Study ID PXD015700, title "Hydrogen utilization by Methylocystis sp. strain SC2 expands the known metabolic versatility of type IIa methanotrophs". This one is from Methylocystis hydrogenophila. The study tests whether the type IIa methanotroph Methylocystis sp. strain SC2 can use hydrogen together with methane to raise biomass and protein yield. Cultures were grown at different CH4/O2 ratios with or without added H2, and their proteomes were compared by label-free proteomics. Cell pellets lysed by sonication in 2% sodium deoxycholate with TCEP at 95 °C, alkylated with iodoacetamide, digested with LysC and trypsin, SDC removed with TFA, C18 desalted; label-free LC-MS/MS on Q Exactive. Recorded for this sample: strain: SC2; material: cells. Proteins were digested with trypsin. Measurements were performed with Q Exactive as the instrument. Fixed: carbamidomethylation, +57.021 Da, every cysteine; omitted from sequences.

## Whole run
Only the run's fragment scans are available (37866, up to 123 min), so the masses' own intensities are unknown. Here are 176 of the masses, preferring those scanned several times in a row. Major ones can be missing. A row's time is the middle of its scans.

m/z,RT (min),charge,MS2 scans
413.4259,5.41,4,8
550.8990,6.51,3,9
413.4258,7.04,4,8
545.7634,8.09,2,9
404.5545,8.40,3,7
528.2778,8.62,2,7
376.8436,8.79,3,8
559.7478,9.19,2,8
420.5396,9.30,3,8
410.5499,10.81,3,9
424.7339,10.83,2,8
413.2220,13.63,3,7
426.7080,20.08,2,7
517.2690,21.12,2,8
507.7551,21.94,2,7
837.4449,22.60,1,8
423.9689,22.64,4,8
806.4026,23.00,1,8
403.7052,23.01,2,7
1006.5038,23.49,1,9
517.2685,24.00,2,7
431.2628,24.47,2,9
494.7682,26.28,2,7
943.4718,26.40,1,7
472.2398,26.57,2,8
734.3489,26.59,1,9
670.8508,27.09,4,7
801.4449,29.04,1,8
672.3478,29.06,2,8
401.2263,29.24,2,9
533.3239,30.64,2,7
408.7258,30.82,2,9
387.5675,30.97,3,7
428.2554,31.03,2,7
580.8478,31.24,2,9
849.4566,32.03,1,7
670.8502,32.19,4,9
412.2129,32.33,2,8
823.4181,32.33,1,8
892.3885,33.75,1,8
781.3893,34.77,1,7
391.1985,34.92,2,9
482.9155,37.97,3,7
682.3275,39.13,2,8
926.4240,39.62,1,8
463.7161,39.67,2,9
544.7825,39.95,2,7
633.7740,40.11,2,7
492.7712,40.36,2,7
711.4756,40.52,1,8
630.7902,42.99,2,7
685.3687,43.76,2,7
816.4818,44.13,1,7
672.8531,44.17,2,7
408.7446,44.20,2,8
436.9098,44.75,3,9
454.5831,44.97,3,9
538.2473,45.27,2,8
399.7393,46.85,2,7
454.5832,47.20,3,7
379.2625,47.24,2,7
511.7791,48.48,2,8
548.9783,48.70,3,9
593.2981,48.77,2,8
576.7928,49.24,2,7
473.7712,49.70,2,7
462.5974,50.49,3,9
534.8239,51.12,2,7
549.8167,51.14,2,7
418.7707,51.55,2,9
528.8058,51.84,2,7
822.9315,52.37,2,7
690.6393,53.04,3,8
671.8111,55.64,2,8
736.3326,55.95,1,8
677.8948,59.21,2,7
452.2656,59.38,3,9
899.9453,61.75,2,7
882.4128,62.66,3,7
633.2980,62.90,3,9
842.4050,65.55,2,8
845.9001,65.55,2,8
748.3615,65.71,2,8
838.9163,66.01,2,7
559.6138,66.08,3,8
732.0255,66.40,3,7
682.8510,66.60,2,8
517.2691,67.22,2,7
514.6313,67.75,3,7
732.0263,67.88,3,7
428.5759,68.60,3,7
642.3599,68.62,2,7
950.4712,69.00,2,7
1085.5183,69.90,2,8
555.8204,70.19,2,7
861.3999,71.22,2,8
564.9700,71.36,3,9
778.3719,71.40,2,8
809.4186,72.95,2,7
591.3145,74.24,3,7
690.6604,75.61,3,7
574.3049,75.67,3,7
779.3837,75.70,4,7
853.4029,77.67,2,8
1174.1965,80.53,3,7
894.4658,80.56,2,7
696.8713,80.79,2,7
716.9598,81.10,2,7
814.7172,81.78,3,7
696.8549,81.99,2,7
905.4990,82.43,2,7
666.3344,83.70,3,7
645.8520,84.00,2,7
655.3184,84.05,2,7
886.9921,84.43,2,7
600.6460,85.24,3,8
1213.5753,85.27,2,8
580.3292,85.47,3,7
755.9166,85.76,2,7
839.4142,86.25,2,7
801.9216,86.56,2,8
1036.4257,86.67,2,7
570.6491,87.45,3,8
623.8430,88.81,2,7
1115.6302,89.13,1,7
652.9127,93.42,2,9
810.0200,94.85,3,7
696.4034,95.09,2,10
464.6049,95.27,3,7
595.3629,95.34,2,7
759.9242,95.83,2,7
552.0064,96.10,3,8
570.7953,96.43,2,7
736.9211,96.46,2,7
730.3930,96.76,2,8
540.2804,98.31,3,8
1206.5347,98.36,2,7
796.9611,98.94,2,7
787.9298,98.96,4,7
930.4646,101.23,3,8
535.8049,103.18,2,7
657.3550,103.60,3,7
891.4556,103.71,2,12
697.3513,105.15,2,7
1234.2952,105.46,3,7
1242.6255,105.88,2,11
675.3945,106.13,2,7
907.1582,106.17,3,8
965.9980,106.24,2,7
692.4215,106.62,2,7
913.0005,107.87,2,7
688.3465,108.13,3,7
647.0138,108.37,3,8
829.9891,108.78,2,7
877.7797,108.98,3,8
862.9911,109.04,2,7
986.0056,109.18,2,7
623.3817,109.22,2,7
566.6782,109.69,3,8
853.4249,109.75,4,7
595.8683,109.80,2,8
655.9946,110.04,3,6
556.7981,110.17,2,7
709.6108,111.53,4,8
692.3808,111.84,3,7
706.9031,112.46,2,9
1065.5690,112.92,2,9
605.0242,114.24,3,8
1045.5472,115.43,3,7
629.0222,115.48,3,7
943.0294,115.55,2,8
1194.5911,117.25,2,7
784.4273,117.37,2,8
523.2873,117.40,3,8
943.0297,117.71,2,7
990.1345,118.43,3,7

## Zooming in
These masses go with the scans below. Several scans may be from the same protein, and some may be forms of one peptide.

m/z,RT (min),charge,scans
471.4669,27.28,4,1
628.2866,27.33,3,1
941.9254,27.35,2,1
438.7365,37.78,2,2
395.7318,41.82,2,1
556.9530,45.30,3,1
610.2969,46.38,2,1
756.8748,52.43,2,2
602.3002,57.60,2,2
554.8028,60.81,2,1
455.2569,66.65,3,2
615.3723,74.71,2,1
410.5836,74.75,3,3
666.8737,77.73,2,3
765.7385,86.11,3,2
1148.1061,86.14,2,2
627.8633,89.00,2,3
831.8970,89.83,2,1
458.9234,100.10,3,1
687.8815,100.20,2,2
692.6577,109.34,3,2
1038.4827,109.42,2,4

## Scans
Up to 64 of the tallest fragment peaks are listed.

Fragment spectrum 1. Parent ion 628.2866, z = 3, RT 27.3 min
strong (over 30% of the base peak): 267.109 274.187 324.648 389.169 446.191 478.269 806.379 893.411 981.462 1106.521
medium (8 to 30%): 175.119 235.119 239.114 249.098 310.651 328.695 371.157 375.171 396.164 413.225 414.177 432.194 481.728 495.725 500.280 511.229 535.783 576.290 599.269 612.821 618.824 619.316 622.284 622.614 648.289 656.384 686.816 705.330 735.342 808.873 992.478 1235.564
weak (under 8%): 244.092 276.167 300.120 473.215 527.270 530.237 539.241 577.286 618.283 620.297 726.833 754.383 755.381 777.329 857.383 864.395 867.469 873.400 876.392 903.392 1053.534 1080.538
Matches:
- HEFPHENVSTEYHTR - high, 99%
Protein: Ubiquinone biosynthesis protein UbiH (F7D13_14995, A0ABX6EL45, Methylocystis rosea)
Ions assigned:
- y1, 175.12
- y2, 276.17
- y3, 413.23
- y4, 576.29
- y5, 705.33
- y6, 806.38
- y7, 893.41
- y8, 992.48
- y9, 1106.52
- y10, 1235.56
- y10^2+, 618.28
- y11^2+, 686.82
- y12^2+, 735.34
- y13^2+, 808.87
- y14^2+, 873.40
- b2, 267.11
- b3, 414.18
- b4, 511.23
- b5, 648.29
- b5^2+, 324.65
- b6, 777.33
- b6^2+, 389.17
- b7^2+, 446.19
- b8^2+, 495.73
- b9^2+, 539.24
- y7-17, 876.39
- y12-17^2+, 726.83
- y14-18^2+, 864.40
- b2-18, 249.10
- b3-18, 396.16
- b9-18^2+, 530.24
- a2, 239.11
- a5, 620.30
- parent-18^3+, 622.28
- parent-17^3+, 622.61
- internal PH, 235.12
- internal EN, 244.09

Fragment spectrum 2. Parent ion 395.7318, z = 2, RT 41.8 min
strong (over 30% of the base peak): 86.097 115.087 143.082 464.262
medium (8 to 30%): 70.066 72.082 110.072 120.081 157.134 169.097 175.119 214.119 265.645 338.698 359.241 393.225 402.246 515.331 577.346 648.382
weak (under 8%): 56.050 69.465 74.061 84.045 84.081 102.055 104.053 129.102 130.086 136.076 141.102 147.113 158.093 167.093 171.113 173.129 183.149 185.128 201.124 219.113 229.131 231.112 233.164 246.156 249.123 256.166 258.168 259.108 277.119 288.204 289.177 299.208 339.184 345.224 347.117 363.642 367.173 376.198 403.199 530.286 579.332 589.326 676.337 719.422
Matches:
- AAALAFAR - fairly high, 85%
- AAAIAFAR - very low, 15%
The I/L forms fit the peaks equally well.
Protein: Ubiquinone biosynthesis protein UbiH (F7D13_14995, A0ABX6EL45, Methylocystis rosea)
Ions assigned, assuming the first:
- y1, 175.12
- y2, 246.16
- y3, 393.23
- y4, 464.26
- y5, 577.35
- y5^2+, 289.18
- y6, 648.38
- y7, 719.42
- b2, 143.08
- b3, 214.12
- y1-17, 158.09
- y2-17, 229.13
- y3-17, 376.20
- a2, 115.09
- internal AL-28, 157.13
- internal AL, 185.13
- internal AF, 219.11
- internal AAL, 256.17
- imm(L/I), 86.10
- imm(F), 120.08

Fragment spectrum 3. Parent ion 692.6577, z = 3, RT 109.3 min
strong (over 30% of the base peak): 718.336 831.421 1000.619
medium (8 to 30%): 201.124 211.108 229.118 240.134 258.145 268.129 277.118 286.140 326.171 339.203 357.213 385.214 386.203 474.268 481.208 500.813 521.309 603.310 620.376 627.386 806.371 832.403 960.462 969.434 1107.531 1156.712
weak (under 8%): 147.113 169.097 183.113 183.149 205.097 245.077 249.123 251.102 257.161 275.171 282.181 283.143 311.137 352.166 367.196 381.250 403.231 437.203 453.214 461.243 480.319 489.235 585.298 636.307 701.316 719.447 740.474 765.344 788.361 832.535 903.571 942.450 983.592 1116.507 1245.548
Matches:
- FGFEPLDYFELDEAQQK - high, 99%
Protein: LemA family protein (EHO51_13985, A0A3G8M7K7, Methylocystis rosea)
Ions assigned:
- y1, 147.11
- y2, 275.17
- y3, 403.23
- y4, 474.27
- y5, 603.31
- y6, 718.34
- y7, 831.42
- y8, 960.46
- y9, 1107.53
- b2, 205.10
- b3, 352.17
- b4, 481.21
- b7, 806.37
- b8, 969.43
- b9, 1116.51
- b10, 1245.55
- y2-18, 257.16
- y2-17, 258.15
- y3-17, 386.20
- y5-18, 585.30
- y6-17, 701.32
- y8-18, 942.45
- b7-18, 788.36
- a4, 453.21
- internal PLD, 326.17
- internal PLDY, 489.24
- internal PLDYF, 636.31
- internal PLDYFE, 765.34

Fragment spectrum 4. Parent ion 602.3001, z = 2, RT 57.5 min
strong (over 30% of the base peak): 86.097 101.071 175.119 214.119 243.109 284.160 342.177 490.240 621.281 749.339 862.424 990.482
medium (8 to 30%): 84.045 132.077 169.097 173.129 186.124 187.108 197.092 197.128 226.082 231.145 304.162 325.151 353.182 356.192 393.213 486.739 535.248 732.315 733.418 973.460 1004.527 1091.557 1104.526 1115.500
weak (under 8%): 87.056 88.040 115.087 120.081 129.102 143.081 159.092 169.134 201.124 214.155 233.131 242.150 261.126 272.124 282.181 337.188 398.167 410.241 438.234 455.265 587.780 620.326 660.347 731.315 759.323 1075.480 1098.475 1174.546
Matches:
- VNQLQMWER - high, 99%
Protein: YARHG domain-containing protein (F7D13_08970, A0ABX6EJV8, Methylocystis rosea)
Ions assigned:
- y1, 175.12
- y2, 304.16
- y3, 490.24
- y4, 621.28
- y5, 749.34
- y6, 862.42
- y7, 990.48
- y8, 1104.53
- b2, 214.12
- b3, 342.18
- b4, 455.27
- y5-17, 732.32
- y7-17, 973.46
- y7-18^2+, 486.74
- b2-17, 197.09
- b3-17, 325.15
- b4-17, 438.23
- a2, 186.12
- internal QL-28, 214.16
- internal QL, 242.15
- internal NQ, 243.11
- internal NQL, 356.19
- imm(E-18), 84.05
- imm(L/I), 86.10
- imm(N), 87.06
- imm(Q), 101.07
- imm(W), 159.09

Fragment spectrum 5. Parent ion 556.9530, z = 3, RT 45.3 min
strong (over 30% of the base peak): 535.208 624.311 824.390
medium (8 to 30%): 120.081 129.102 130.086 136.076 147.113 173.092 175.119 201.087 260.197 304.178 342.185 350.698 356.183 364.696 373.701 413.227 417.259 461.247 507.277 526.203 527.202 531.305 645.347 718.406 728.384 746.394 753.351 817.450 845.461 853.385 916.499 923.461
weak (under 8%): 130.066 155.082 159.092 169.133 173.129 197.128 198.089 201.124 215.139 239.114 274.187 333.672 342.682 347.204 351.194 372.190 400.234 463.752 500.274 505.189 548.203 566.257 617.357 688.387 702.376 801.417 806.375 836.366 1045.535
Matches:
- RFLNNTVAEYNATR - high, 99%
Protein: LemA family protein (EHO51_13985, A0A3G8M7K7, Methylocystis rosea)
Ions assigned:
- y1, 175.12
- y3, 347.20
- y4, 461.25
- y5, 624.31
- y6, 753.35
- y7, 824.39
- y8, 923.46
- b2, 304.18
- b3, 417.26
- b4, 531.31
- b5, 645.35
- b6, 746.39
- b6^2+, 373.70
- b7, 845.46
- b8, 916.50
- b9, 1045.54
- y7-18, 806.38
- b3-17, 400.23
- b6-18, 728.38
- b6-18^2+, 364.70
- internal AT-18, 155.08
- internal AT, 173.09
- internal TV-28, 173.13
- internal AE, 201.09
- internal TV, 201.12
- imm(F), 120.08
- imm(Y), 136.08

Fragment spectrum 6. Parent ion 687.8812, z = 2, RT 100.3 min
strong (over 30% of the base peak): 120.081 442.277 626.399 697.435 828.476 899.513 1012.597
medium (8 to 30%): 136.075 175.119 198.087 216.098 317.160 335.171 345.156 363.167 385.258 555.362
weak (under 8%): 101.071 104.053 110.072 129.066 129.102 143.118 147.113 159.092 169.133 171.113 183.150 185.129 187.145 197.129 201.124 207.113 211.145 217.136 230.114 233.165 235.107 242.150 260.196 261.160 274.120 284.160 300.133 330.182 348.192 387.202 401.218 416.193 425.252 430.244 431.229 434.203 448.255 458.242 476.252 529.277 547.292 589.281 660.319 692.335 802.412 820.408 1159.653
Matches:
- GASFIAMAALGPLR - high, 99%
Protein: Ubiquinone biosynthesis protein UbiH (F7D13_14995, A0ABX6EL45, Methylocystis rosea)
Ions assigned:
- y1, 175.12
- y3, 385.26
- y4, 442.28
- y5, 555.36
- y6, 626.40
- y7, 697.44
- y8, 828.48
- y9, 899.51
- y10, 1012.60
- b2, 129.07
- b3, 216.10
- b4, 363.17
- b5, 476.25
- b6, 547.29
- b9, 820.41
- y4-17, 425.25
- b3-18, 198.09
- b4-18, 345.16
- b5-18, 458.24
- b6-18, 529.28
- b7-18, 660.32
- a2, 101.07
- a4, 335.17
- a5, 448.26
- internal LG-28, 143.12
- internal LG, 171.11
- internal PL-28, 183.15
- internal IA, 185.13
- internal SF-28, 207.11
- internal PL, 211.15
- internal FI-28, 233.17
- internal SF, 235.11
- internal ALG, 242.15
- internal FI, 261.16
- internal SFI-18, 330.18
- internal SFI, 348.19
- imm(M), 104.05
- imm(F), 120.08

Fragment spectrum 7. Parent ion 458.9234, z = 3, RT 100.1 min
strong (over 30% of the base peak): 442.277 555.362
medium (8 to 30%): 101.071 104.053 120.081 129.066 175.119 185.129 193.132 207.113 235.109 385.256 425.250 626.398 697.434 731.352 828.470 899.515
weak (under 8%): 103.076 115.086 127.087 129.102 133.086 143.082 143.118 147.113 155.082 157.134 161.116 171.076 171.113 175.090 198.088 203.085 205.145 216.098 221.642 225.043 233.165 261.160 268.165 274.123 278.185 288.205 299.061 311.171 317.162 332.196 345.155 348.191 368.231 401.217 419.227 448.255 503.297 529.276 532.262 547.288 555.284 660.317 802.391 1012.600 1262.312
Same neutral mass as scan 6, in a different charge state and at about the same time. Recurring here: that scan's y3, y4, y5, y6, y7, y8, y9 and y10.
Matches:
- GASFIAMAALGPLR - high, 99%
Protein: Ubiquinone biosynthesis protein UbiH (F7D13_14995, A0ABX6EL45, Methylocystis rosea)
Ions assigned:
- y1, 175.12
- y2, 288.21
- y3, 385.26
- y3^2+, 193.13
- y4, 442.28
- y4^2+, 221.64
- y5, 555.36
- y5^2+, 278.19
- y6, 626.40
- y7, 697.43
- y8, 828.47
- y9, 899.52
- y10, 1012.60
- b2, 129.07
- b3, 216.10
- b6, 547.29
- y3-17, 368.23
- y4-17, 425.25
- b3-18, 198.09
- b4-18, 345.16
- b6-18, 529.28
- b7-18, 660.32
- b8-18, 731.35
- b9-18, 802.39
- a2, 101.07
- internal AA-28, 115.09
- internal GP-28, 127.09
- internal AA, 143.08
- internal LG-28, 143.12
- internal GP, 155.08
- internal IA-28, 157.13
- internal LG, 171.11
- internal AM-28, 175.09
- internal IA, 185.13
- internal AM, 203.09
- internal SF-28, 207.11
- internal FI-28, 233.17
- internal SF, 235.11
- internal FI, 261.16
- internal LGP, 268.17
- internal AMA, 274.12
- internal FIA, 332.20
- internal SFI, 348.19
- internal ASFI, 419.23
- imm(M), 104.05
- imm(F), 120.08

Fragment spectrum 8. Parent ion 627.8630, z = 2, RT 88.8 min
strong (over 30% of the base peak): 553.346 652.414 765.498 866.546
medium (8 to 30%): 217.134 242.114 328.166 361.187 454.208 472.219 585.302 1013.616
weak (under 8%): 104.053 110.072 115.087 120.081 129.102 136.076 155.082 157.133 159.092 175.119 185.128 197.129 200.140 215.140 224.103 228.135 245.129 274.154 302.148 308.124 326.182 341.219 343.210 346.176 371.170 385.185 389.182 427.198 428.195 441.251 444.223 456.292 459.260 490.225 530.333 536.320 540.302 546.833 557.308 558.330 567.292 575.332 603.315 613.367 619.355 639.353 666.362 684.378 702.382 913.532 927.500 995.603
Matches:
- SGPFTLVPLPAR - high, 99%
Protein: Ubiquinone biosynthesis protein UbiH (F7D13_14995, A0ABX6EL45, Methylocystis rosea)
Ions assigned:
- y1, 175.12
- y3, 343.21
- y4, 456.29
- y5, 553.35
- y6, 652.41
- y7, 765.50
- y8, 866.55
- y9, 1013.62
- b3, 242.11
- b4, 389.18
- b5, 490.23
- b6, 603.32
- b7, 702.38
- y3-17, 326.18
- y5-17, 536.32
- y9-18, 995.60
- y10-18^2+, 546.83
- b3-18, 224.10
- b4-18, 371.17
- b5-18, 472.22
- b6-18, 585.30
- b7-18, 684.38
- a4, 361.19
- parent-17^2+, 619.36
- internal GP, 155.08
- internal VP, 197.13
- internal TL, 215.14
- internal PF-28, 217.13
- internal PF, 245.13
- internal GPF, 302.15
- internal PFT-18, 328.17
- internal PFT, 346.18
- internal PFTL, 459.26
- internal PFTLV, 558.33
- imm(F), 120.08

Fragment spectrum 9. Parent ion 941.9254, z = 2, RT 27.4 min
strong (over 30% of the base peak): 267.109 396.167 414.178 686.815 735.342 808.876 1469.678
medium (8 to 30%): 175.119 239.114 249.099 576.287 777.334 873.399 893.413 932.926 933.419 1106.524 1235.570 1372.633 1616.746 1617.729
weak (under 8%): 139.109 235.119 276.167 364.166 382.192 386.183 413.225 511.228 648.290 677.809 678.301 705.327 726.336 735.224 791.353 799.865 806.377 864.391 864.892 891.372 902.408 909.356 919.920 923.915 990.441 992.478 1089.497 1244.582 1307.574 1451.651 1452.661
Same neutral mass as scan 1, in a different charge state and at about the same time. Shared peaks include scan 1's y7, y8, y9, y10, y11^2+, y12^2+, y13^2+ and y14^2+.
Matches:
- HEFPHENVSTEYHTR - high, 99%
Protein: Ubiquinone biosynthesis protein UbiH (F7D13_14995, A0ABX6EL45, Methylocystis rosea)
Ions assigned:
- y1, 175.12
- y2, 276.17
- y3, 413.23
- y4, 576.29
- y5, 705.33
- y6, 806.38
- y7, 893.41
- y8, 992.48
- y9, 1106.52
- y10, 1235.57
- y11, 1372.63
- y11^2+, 686.82
- y12, 1469.68
- y12^2+, 735.34
- y13, 1616.75
- y13^2+, 808.88
- y14^2+, 873.40
- b2, 267.11
- b3, 414.18
- b4, 511.23
- b5, 648.29
- b6, 777.33
- b7, 891.37
- b8, 990.44
- b11, 1307.57
- y9-17, 1089.50
- y11-18^2+, 677.81
- y11-17^2+, 678.30
- y12-17, 1452.66
- y12-18^2+, 726.34
- y13-18^2+, 799.87
- y14-18^2+, 864.39
- y14-17^2+, 864.89
- b2-18, 249.10
- b3-18, 396.17
- a2, 239.11
- a3, 386.18
- parent-18^2+, 932.93
- parent-17^2+, 933.42
- internal PH, 235.12

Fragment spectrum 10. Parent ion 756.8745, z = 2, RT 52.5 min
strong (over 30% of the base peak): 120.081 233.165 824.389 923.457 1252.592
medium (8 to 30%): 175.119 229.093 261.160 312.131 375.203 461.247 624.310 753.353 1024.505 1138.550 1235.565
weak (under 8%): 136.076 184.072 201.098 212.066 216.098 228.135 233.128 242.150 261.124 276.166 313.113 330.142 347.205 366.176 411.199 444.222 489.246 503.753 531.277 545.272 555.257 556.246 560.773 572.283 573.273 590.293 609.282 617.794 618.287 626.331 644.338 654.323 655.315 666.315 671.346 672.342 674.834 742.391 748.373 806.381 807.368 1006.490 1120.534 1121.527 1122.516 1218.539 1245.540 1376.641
Relative to scan 5, this peptide measures about 156.10 Da lighter. Shared peaks include that scan's y1, y3, y4, y5, y6, y7 and y8. Shifted by that mass: scan 5's b3 to 261.16 (b2 here), b4 to 375.20 (b3 here), b5 to 489.25 (b4 here), b6 to 590.29 (b5 here).
Matches:
- FLNNTVAEYNATR - high, 99%
Protein: LemA family protein (EHO51_13985, A0A3G8M7K7, Methylocystis rosea)
Ions assigned:
- y1, 175.12
- y2, 276.17
- y3, 347.21
- y4, 461.25
- y5, 624.31
- y6, 753.35
- y7, 824.39
- y8, 923.46
- y9, 1024.51
- y10, 1138.55
- y11, 1252.59
- b2, 261.16
- b3, 375.20
- b4, 489.25
- b5, 590.29
- y4-17, 444.22
- y7-18, 806.38
- y7-17, 807.37
- y9-18, 1006.49
- y9-18^2+, 503.75
- y10-18, 1120.53
- y10-17, 1121.53
- y10-18^2+, 560.77
- y11-17, 1235.57
- y11-18^2+, 617.79
- y11-17^2+, 618.29
- y12-17^2+, 674.83
- b5-18, 572.28
- b6-18, 671.35
- b6-17, 672.34
- b7-18, 742.39
- a2, 233.17
- internal NN-28, 201.10
- internal NT, 216.10
- internal LN, 228.14
- internal NN, 229.09
- internal NNT-18, 312.13
- internal NNT, 330.14
- imm(F), 120.08
- imm(Y), 136.08

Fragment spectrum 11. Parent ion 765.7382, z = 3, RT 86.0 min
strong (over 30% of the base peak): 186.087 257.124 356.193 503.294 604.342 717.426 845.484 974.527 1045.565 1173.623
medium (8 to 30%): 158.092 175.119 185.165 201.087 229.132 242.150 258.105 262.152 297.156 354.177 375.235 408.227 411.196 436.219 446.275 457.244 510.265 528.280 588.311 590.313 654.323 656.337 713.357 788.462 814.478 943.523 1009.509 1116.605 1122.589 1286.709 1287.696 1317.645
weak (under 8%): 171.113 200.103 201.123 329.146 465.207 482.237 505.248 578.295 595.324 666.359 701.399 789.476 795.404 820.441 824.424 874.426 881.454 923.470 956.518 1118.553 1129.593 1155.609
Matches:
- NAAVTAQGPAQIGAAEGALTGALSR - high, 99%
Protein: LemA family protein (EHO51_13985, A0A3G8M7K7, Methylocystis rosea)
Ions assigned:
- y1, 175.12
- y2, 262.15
- y3, 375.24
- y4, 446.28
- y5, 503.29
- y6, 604.34
- y7, 717.43
- y8, 788.46
- y9, 845.48
- y10, 974.53
- y11, 1045.57
- y12, 1116.61
- y13, 1173.62
- y14, 1286.71
- y18^2+, 820.44
- b2, 186.09
- b3, 257.12
- b4, 356.19
- b5, 457.24
- b6, 528.28
- b7, 656.34
- b8, 713.36
- b10, 881.45
- b11, 1009.51
- b12, 1122.59
- y10-18, 956.52
- y13-18, 1155.61
- b6-18, 510.27
- a2, 158.09
- a3, 229.13
- internal AV, 171.11
- internal AQ, 200.10
- internal AE, 201.09
- internal VT, 201.12
- internal QI, 242.15
- internal PAQ, 297.16
- internal GAAE, 329.15
- internal AQGP, 354.18

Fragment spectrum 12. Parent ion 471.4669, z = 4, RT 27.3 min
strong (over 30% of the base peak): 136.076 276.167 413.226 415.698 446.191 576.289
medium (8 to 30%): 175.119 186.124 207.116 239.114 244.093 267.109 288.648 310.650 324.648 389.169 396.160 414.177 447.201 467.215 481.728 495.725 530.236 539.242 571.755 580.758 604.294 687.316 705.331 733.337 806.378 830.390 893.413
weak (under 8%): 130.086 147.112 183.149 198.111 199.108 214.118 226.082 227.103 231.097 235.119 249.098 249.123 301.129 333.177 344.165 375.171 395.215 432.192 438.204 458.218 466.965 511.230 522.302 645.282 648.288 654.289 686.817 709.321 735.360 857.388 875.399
The same neutral mass as scan 1, at another charge and at about the same time. Recurring here: that scan's y1, y2, y3, y4, y5, y6, y7 and y11^2+.
Matches:
- HEFPHENVSTEYHTR - high, 99%
Protein: Ubiquinone biosynthesis protein UbiH (F7D13_14995, A0ABX6EL45, Methylocystis rosea)
Ions assigned:
- y1, 175.12
- y2, 276.17
- y3, 413.23
- y3^2+, 207.12
- y4, 576.29
- y4^2+, 288.65
- y5, 705.33
- y6, 806.38
- y7, 893.41
- y11^2+, 686.82
- y11^3+, 458.22
- b2, 267.11
- b3, 414.18
- b4, 511.23
- b5, 648.29
- b5^2+, 324.65
- b6^2+, 389.17
- b7^2+, 446.19
- b8^2+, 495.73
- b9^2+, 539.24
- b11^2+, 654.29
- y3-18, 395.22
- y3-18^2+, 198.11
- y5-18, 687.32
- y5-18^2+, 344.17
- y7-18, 875.40
- y7-18^2+, 438.20
- b2-18, 249.10
- b9-18^2+, 530.24
- b10-18^2+, 580.76
- b11-18^2+, 645.28
- a2, 239.11
- parent-18^4+, 466.97
- parent-17^4+, 467.22
- internal NV-28, 186.12
- internal NV, 214.12
- internal EN-18, 226.08
- internal TE, 231.10
- internal PH, 235.12
- internal EN, 244.09
- internal YH, 301.13
- imm(Y), 136.08

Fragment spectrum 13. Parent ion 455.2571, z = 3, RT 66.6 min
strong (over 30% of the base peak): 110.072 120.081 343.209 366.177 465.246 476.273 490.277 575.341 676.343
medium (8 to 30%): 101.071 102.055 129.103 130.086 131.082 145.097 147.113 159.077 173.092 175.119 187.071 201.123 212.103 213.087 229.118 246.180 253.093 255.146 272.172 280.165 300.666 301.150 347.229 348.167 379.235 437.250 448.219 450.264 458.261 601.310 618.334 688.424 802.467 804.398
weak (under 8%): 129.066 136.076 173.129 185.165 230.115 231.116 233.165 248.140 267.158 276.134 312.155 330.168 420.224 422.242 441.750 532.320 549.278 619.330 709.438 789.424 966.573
Matches:
- HDLVPNLVETVK - high, 99%
Protein: LemA family protein (EHO51_13985, A0A3G8M7K7, Methylocystis rosea)
Ions assigned:
- y1, 147.11
- y2, 246.18
- y3, 347.23
- y4, 476.27
- y5, 575.34
- y6, 688.42
- y7, 802.47
- y8^2+, 450.26
- b2, 253.09
- b3, 366.18
- b4, 465.25
- b6, 676.34
- b7, 789.42
- y1-18, 129.10
- y1-17, 130.09
- y4-18, 458.26
- y8-17^2+, 441.75
- b3-18, 348.17
- a4, 437.25
- internal TV-28, 173.13
- internal TV, 201.12
- internal PN, 212.10
- internal DL, 229.12
- internal VET-18, 312.16
- internal VET, 330.17
- imm(E), 102.06
- imm(H), 110.07
Probable co-eluting peptide: TAQFIGEQFAPR [z=3] - b2 173.09, y1 175.12, y2 272.17, b3 301.15, y3 343.21, b4 448.22, y4 490.28, y5 618.33, y7 804.40

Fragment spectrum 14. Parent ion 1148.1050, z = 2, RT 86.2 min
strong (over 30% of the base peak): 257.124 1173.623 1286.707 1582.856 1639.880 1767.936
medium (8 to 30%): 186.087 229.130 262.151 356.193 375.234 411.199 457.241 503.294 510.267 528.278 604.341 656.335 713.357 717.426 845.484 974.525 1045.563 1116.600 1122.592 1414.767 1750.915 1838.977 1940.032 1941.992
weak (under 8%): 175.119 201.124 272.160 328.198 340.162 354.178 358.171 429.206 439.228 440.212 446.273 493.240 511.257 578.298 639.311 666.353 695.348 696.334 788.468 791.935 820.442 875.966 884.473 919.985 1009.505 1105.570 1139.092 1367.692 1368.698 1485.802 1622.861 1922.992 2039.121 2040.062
The same neutral mass as scan 11, at another charge and at about the same time. Shared peaks include that scan's y8, y9, y10, y11, y12, y13, y14 and y18^2+.
Matches:
- NAAVTAQGPAQIGAAEGALTGALSR - high, 99%
Protein: LemA family protein (EHO51_13985, A0A3G8M7K7, Methylocystis rosea)
Ions assigned:
- y1, 175.12
- y2, 262.15
- y3, 375.23
- y4, 446.27
- y5, 503.29
- y6, 604.34
- y7, 717.43
- y8, 788.47
- y9, 845.48
- y10, 974.53
- y11, 1045.56
- y12, 1116.60
- y13, 1173.62
- y14, 1286.71
- y15, 1414.77
- y16, 1485.80
- y17, 1582.86
- y17^2+, 791.94
- y18, 1639.88
- y18^2+, 820.44
- y19, 1767.94
- y19^2+, 884.47
- y20, 1838.98
- y20^2+, 919.99
- y21, 1940.03
- b2, 186.09
- b3, 257.12
- b4, 356.19
- b5, 457.24
- b6, 528.28
- b7, 656.34
- b8, 713.36
- b11, 1009.51
- b12, 1122.59
- y18-17, 1622.86
- y19-17, 1750.92
- y19-17^2+, 875.97
- y21-17, 1922.99
- b5-18, 439.23
- b5-17, 440.21
- b6-18, 510.27
- b6-17, 511.26
- b7-17, 639.31
- b8-18, 695.35
- b8-17, 696.33
- b12-17, 1105.57
- a3, 229.13
- a4, 328.20
- parent-18^2+, 1139.09
- internal VT, 201.12
- internal AVT, 272.16
- internal AQGP, 354.18
- internal TAQG, 358.17

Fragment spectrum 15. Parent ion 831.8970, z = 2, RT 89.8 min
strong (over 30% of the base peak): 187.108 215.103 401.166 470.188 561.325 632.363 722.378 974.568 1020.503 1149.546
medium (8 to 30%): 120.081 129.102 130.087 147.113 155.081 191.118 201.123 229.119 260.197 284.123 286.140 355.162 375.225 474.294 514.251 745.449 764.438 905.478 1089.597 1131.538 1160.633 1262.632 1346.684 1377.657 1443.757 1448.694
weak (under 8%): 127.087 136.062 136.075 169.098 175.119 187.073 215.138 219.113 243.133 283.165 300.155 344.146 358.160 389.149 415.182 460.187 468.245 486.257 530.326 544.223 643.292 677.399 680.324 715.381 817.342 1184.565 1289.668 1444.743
Matches:
- DVADLEDCLASVDLK - high, 99%
Protein: Ubiquinone biosynthesis protein UbiH (F7D13_14995, A0ABX6EL45, Methylocystis rosea)
Ions assigned:
- y1, 147.11
- y2, 260.20
- y3, 375.23
- y4, 474.29
- y5, 561.33
- y6, 632.36
- y7, 745.45
- y8, 905.48
- y9, 1020.50
- y10, 1149.55
- y11, 1262.63
- y12, 1377.66
- y13, 1448.69
- b2, 215.10
- b3, 286.14
- b4, 401.17
- b5, 514.25
- b6, 643.29
- y1-18, 129.10
- y1-17, 130.09
- y10-18, 1131.54
- y12-18^2+, 680.32
- a2, 187.11
- a5, 486.26
- internal AD, 187.07
- internal DL-28, 201.12
- internal LE-28, 215.14
- internal DL, 229.12
- internal LE, 243.13
- internal ADL, 300.16
- internal DLE, 358.16
- internal DCL, 389.15
- internal DCLA, 460.19

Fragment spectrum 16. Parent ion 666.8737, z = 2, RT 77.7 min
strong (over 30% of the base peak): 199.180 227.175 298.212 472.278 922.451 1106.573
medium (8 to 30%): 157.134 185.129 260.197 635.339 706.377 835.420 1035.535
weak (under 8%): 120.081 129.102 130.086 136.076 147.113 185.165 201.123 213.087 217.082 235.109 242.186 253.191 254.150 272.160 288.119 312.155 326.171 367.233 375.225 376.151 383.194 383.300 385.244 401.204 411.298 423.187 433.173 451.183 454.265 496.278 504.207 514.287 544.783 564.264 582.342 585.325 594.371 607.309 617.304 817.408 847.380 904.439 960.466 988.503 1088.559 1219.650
Matches:
- LIALSEAYPDLK - high, 99%
Protein: LemA family protein (EHO51_13985, A0A3G8M7K7, Methylocystis rosea)
Ions assigned:
- y1, 147.11
- y2, 260.20
- y3, 375.23
- y4, 472.28
- y5, 635.34
- y6, 706.38
- y7, 835.42
- y8, 922.45
- y9, 1035.54
- y10, 1106.57
- y11, 1219.65
- b2, 227.18
- b3, 298.21
- b4, 411.30
- y1-18, 129.10
- y1-17, 130.09
- y2-18, 242.19
- y4-18, 454.27
- y7-18, 817.41
- y8-18, 904.44
- y10-18, 1088.56
- y10-18^2+, 544.78
- a2, 199.18
- a4, 383.30
- internal IA-28, 157.13
- internal IA, 185.13
- internal LS, 201.12
- internal PD, 213.09
- internal SE, 217.08
- internal AY, 235.11
- internal ALS-18, 254.15
- internal ALS, 272.16
- internal SEA, 288.12
- internal PDL, 326.17
- internal YPD, 376.15
- internal IALS, 385.24
- internal ALSE, 401.20
- internal SEAY, 451.18
- imm(Y), 136.08

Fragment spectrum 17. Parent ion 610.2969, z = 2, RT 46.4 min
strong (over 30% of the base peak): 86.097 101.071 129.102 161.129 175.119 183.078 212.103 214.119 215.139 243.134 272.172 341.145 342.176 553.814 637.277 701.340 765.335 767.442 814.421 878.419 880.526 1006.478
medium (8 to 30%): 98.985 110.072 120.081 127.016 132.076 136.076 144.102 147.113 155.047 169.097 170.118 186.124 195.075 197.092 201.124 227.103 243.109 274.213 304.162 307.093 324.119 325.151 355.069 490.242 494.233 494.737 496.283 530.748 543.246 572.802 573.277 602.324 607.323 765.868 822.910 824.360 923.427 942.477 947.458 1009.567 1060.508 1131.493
Compared with scan 4, this peptide measures about 15.99 Da heavier. Shared peaks include that scan's b2, b3, y1, y2 and y3. Shifted by that mass: that scan's y4 to 637.28, y5 to 765.34, y6 to 878.42, y7 to 1006.48.
Matches:
- VNQLQM[Oxidation]WER - high, 99%
Protein: YARHG domain-containing protein (F7D13_08970, A0ABX6EJV8, Methylocystis rosea)
Ions assigned:
- y1, 175.12
- y2, 304.16
- y3, 490.24
- y4, 637.28
- y5, 765.34
- y6, 878.42
- y7, 1006.48
- b2, 214.12
- b3, 342.18
- y4-64, 573.28
- y5-64, 701.34
- y6-64, 814.42
- y7-64, 942.48
- y7-18^2+, 494.74
- b2-17, 197.09
- b3-17, 325.15
- a2, 186.12
- imm(L/I), 86.10
- imm(Q), 101.07

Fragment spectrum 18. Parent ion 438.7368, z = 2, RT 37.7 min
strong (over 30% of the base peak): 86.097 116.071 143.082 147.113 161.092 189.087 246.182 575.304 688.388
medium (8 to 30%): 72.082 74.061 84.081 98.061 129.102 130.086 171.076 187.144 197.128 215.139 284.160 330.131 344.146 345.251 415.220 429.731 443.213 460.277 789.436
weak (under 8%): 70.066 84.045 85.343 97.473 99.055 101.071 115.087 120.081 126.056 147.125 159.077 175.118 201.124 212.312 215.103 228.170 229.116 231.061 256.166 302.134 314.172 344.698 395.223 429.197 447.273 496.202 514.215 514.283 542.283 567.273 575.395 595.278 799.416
Matches:
- STLDDVVK - high, 99%
Protein: LemA family protein (EHO51_13985, A0A3G8M7K7, Methylocystis rosea)
Ions assigned:
- y1, 147.11
- y2, 246.18
- y3, 345.25
- y4, 460.28
- y5, 575.30
- y6, 688.39
- y6^2+, 344.70
- y7, 789.44
- y7^2+, 395.22
- b2, 189.09
- y1-18, 129.10
- y1-17, 130.09
- y2-18, 228.17
- b2-18, 171.08
- b3-18, 284.16
- b5-18, 514.22
- a2, 161.09
- parent-18^2+, 429.73
- internal TL-28, 187.14
- internal TL-18, 197.13
- internal LD-28, 201.12
- internal DV, 215.10
- internal TL, 215.14
- internal LD, 229.12
- internal DD, 231.06
- internal DVV, 314.17
- internal DDV, 330.13
- internal LDD, 344.15
- internal DDVV, 429.20
- internal LDDV, 443.21
- imm(V), 72.08
- imm(T), 74.06
- imm(K-17), 84.08
- imm(L/I), 86.10

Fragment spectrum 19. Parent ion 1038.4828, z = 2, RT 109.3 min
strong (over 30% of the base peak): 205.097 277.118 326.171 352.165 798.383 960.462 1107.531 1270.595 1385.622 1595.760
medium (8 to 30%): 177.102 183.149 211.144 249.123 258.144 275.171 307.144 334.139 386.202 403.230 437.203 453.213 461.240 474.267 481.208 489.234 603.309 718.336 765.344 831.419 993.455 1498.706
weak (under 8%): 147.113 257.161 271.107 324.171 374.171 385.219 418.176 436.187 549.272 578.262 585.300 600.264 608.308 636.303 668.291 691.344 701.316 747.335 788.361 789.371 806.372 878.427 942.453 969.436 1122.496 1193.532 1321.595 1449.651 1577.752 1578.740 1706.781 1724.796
Same neutral mass as scan 3, at another charge and at about the same time. Recurring here: that scan's y2, y3, y4, y5, y6, y7, y8 and y9.
Matches:
- FGFEPLDYFELDEAQQK - high, 99%
Protein: LemA family protein (EHO51_13985, A0A3G8M7K7, Methylocystis rosea)
Ions assigned:
- y1, 147.11
- y2, 275.17
- y3, 403.23
- y4, 474.27
- y5, 603.31
- y6, 718.34
- y7, 831.42
- y8, 960.46
- y9, 1107.53
- y10, 1270.60
- y11, 1385.62
- y12, 1498.71
- y13, 1595.76
- y13^2+, 798.38
- y14, 1724.80
- b2, 205.10
- b3, 352.17
- b4, 481.21
- b5, 578.26
- b6, 691.34
- b7, 806.37
- b8, 969.44
- y2-18, 257.16
- y2-17, 258.14
- y3-18, 385.22
- y3-17, 386.20
- y5-18, 585.30
- y6-17, 701.32
- y8-18, 942.45
- y13-18, 1577.75
- y13-17, 1578.74
- y13-18^2+, 789.37
- y14-18, 1706.78
- b7-18, 788.36
- a2, 177.10
- a3, 324.17
- a4, 453.21
- internal PL-28, 183.15
- internal PL, 211.14
- internal FE-28, 249.12
- internal FE, 277.12
- internal PLD, 326.17
- internal GFE, 334.14
- internal FEP, 374.17
- internal PLDY, 489.23
- internal PLDYF, 636.30
- internal PLDYFE, 765.34

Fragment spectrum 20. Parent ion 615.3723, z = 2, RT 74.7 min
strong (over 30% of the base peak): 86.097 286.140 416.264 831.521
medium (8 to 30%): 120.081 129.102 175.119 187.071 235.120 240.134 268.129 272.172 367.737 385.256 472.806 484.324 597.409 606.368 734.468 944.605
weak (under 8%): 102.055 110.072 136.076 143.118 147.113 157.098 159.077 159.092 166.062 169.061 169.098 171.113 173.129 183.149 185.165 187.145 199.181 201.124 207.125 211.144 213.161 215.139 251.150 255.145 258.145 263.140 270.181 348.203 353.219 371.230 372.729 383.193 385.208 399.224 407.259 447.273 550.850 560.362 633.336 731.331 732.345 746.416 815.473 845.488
Matches:
- EGVLPHLVLPR - high, 99%
Protein: Ubiquinone biosynthesis protein UbiH (F7D13_14995, A0ABX6EL45, Methylocystis rosea)
Ions assigned:
- y1, 175.12
- y2, 272.17
- y3, 385.26
- y4, 484.32
- y5, 597.41
- y6, 734.47
- y6^2+, 367.74
- y7, 831.52
- y7^2+, 416.26
- y8, 944.61
- y8^2+, 472.81
- y10^2+, 550.85
- b2, 187.07
- b3, 286.14
- b4, 399.22
- b6, 633.34
- b7, 746.42
- b8, 845.49
- y2-17, 255.15
- b2-18, 169.06
- b3-18, 268.13
- a1, 102.06
- a2, 159.08
- a3, 258.15
- a4, 371.23
- parent-18^2+, 606.37
- internal GV-28, 129.10
- internal GV, 157.10
- internal LP-28, 183.15
- internal VL-28, 185.17
- internal PH-28, 207.13
- internal LP, 211.14
- internal VL, 213.16
- internal PH, 235.12
- internal HL, 251.15
- internal GVL, 270.18
- internal LPH, 348.20
- internal VLPH, 447.27
- imm(L/I), 86.10
- imm(H), 110.07

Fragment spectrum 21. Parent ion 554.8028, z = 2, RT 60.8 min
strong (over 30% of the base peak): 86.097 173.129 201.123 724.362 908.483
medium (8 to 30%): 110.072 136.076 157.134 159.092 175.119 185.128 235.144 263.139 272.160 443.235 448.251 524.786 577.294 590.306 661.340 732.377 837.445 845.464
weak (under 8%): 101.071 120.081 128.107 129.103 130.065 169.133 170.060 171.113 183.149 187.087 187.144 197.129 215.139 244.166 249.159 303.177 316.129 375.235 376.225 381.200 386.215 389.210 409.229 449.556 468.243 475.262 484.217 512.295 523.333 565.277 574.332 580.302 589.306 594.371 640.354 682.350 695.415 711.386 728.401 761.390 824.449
Matches:
- TVALFESSVR - high, 99%
Protein: Ubiquinone biosynthesis protein UbiH (F7D13_14995, A0ABX6EL45, Methylocystis rosea)
Ions assigned:
- y1, 175.12
- y4, 448.25
- y5, 577.29
- y6, 724.36
- y7, 837.45
- y8, 908.48
- b2, 201.12
- b3, 272.16
- a2, 173.13
- a3, 244.17
- internal AL-28, 157.13
- internal VA, 171.11
- internal AL, 185.13
- imm(L/I), 86.10
- imm(F), 120.08

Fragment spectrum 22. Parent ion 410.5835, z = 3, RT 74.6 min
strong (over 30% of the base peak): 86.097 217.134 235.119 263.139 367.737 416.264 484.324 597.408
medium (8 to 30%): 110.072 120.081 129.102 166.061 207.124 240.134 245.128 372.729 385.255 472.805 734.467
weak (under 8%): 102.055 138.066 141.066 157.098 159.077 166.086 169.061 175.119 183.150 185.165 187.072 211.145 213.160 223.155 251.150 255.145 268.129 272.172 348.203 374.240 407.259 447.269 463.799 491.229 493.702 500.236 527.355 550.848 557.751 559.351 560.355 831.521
The same neutral mass as scan 20, in a different charge state and at about the same time. The peaks in common include that scan's y4, y5, y6, y6^2+, y7, y7^2+, y8^2+ and y10^2+.
Matches:
- EGVLPHLVLPR - high, 99%
Protein: Ubiquinone biosynthesis protein UbiH (F7D13_14995, A0ABX6EL45, Methylocystis rosea)
Ions assigned:
- y1, 175.12
- y2, 272.17
- y3, 385.26
- y4, 484.32
- y5, 597.41
- y6, 734.47
- y6^2+, 367.74
- y7, 831.52
- y7^2+, 416.26
- y8^2+, 472.81
- y10^2+, 550.85
- b2, 187.07
- y2-17, 255.15
- b2-18, 169.06
- b3-18, 268.13
- a1, 102.06
- a2, 159.08
- internal GV-28, 129.10
- internal GV, 157.10
- internal LP-28, 183.15
- internal VL-28, 185.17
- internal PH-28, 207.12
- internal LP, 211.15
- internal VL, 213.16
- internal HL-28, 223.16
- internal PH, 235.12
- internal HL, 251.15
- internal LPH, 348.20
- internal VLPH, 447.27
- internal PHLVL, 560.36
- imm(L/I), 86.10
- imm(H), 110.07

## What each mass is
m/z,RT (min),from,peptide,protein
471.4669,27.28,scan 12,HEFPHENVSTEYHTR,Ubiquinone biosynthesis protein UbiH (A0ABX6EL45)
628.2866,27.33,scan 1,HEFPHENVSTEYHTR,Ubiquinone biosynthesis protein UbiH (A0ABX6EL45)
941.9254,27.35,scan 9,HEFPHENVSTEYHTR,Ubiquinone biosynthesis protein UbiH (A0ABX6EL45)
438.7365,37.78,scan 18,STLDDVVK,LemA family protein (A0A3G8M7K7)
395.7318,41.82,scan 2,AAALAFAR,Ubiquinone biosynthesis protein UbiH (A0ABX6EL45)
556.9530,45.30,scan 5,RFLNNTVAEYNATR,LemA family protein (A0A3G8M7K7)
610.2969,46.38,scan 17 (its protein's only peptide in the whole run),VNQLQM[Oxidation]WER,YARHG domain-containing protein (A0ABX6EJV8) (rests on one peptide)
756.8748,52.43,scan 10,FLNNTVAEYNATR,LemA family protein (A0A3G8M7K7)
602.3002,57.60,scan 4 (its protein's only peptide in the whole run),VNQLQMWER,YARHG domain-containing protein (A0ABX6EJV8) (rests on one peptide)
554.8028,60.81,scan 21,TVALFESSVR,Ubiquinone biosynthesis protein UbiH (A0ABX6EL45)
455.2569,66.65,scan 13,HDLVPNLVETVK,LemA family protein (A0A3G8M7K7)
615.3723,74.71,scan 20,EGVLPHLVLPR,Ubiquinone biosynthesis protein UbiH (A0ABX6EL45)
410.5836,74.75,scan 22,EGVLPHLVLPR,Ubiquinone biosynthesis protein UbiH (A0ABX6EL45)
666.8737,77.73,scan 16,LIALSEAYPDLK,LemA family protein (A0A3G8M7K7)
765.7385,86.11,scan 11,NAAVTAQGPAQIGAAEGALTGALSR,LemA family protein (A0A3G8M7K7)
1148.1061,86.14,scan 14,NAAVTAQGPAQIGAAEGALTGALSR,LemA family protein (A0A3G8M7K7)
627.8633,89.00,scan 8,SGPFTLVPLPAR,Ubiquinone biosynthesis protein UbiH (A0ABX6EL45)
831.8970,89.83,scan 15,DVADLEDCLASVDLK,Ubiquinone biosynthesis protein UbiH (A0ABX6EL45)
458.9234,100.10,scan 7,GASFIAMAALGPLR,Ubiquinone biosynthesis protein UbiH (A0ABX6EL45)
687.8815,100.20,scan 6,GASFIAMAALGPLR,Ubiquinone biosynthesis protein UbiH (A0ABX6EL45)
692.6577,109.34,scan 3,FGFEPLDYFELDEAQQK,LemA family protein (A0A3G8M7K7)
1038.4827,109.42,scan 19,FGFEPLDYFELDEAQQK,LemA family protein (A0A3G8M7K7)

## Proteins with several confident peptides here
- Scans 1, 2, 6, 7, 8, 9, 12, 15, 20, 21 and 22: 7 peptides of Ubiquinone biosynthesis protein UbiH (F7D13_14995, A0ABX6EL45, Methylocystis rosea). These scans cover residues 23-30, 49-58, 195-221, 313-327, 373-386 and 392-402 of its 425 residues.
- Scans 3, 5, 10, 11, 13, 14, 16, 18 and 19: 7 peptides of LemA family protein (EHO51_13985, A0A3G8M7K7, Methylocystis rosea). These scans cover residues 46-57, 65-72, 75-111, 135-148 and 160-176 of its 186 residues.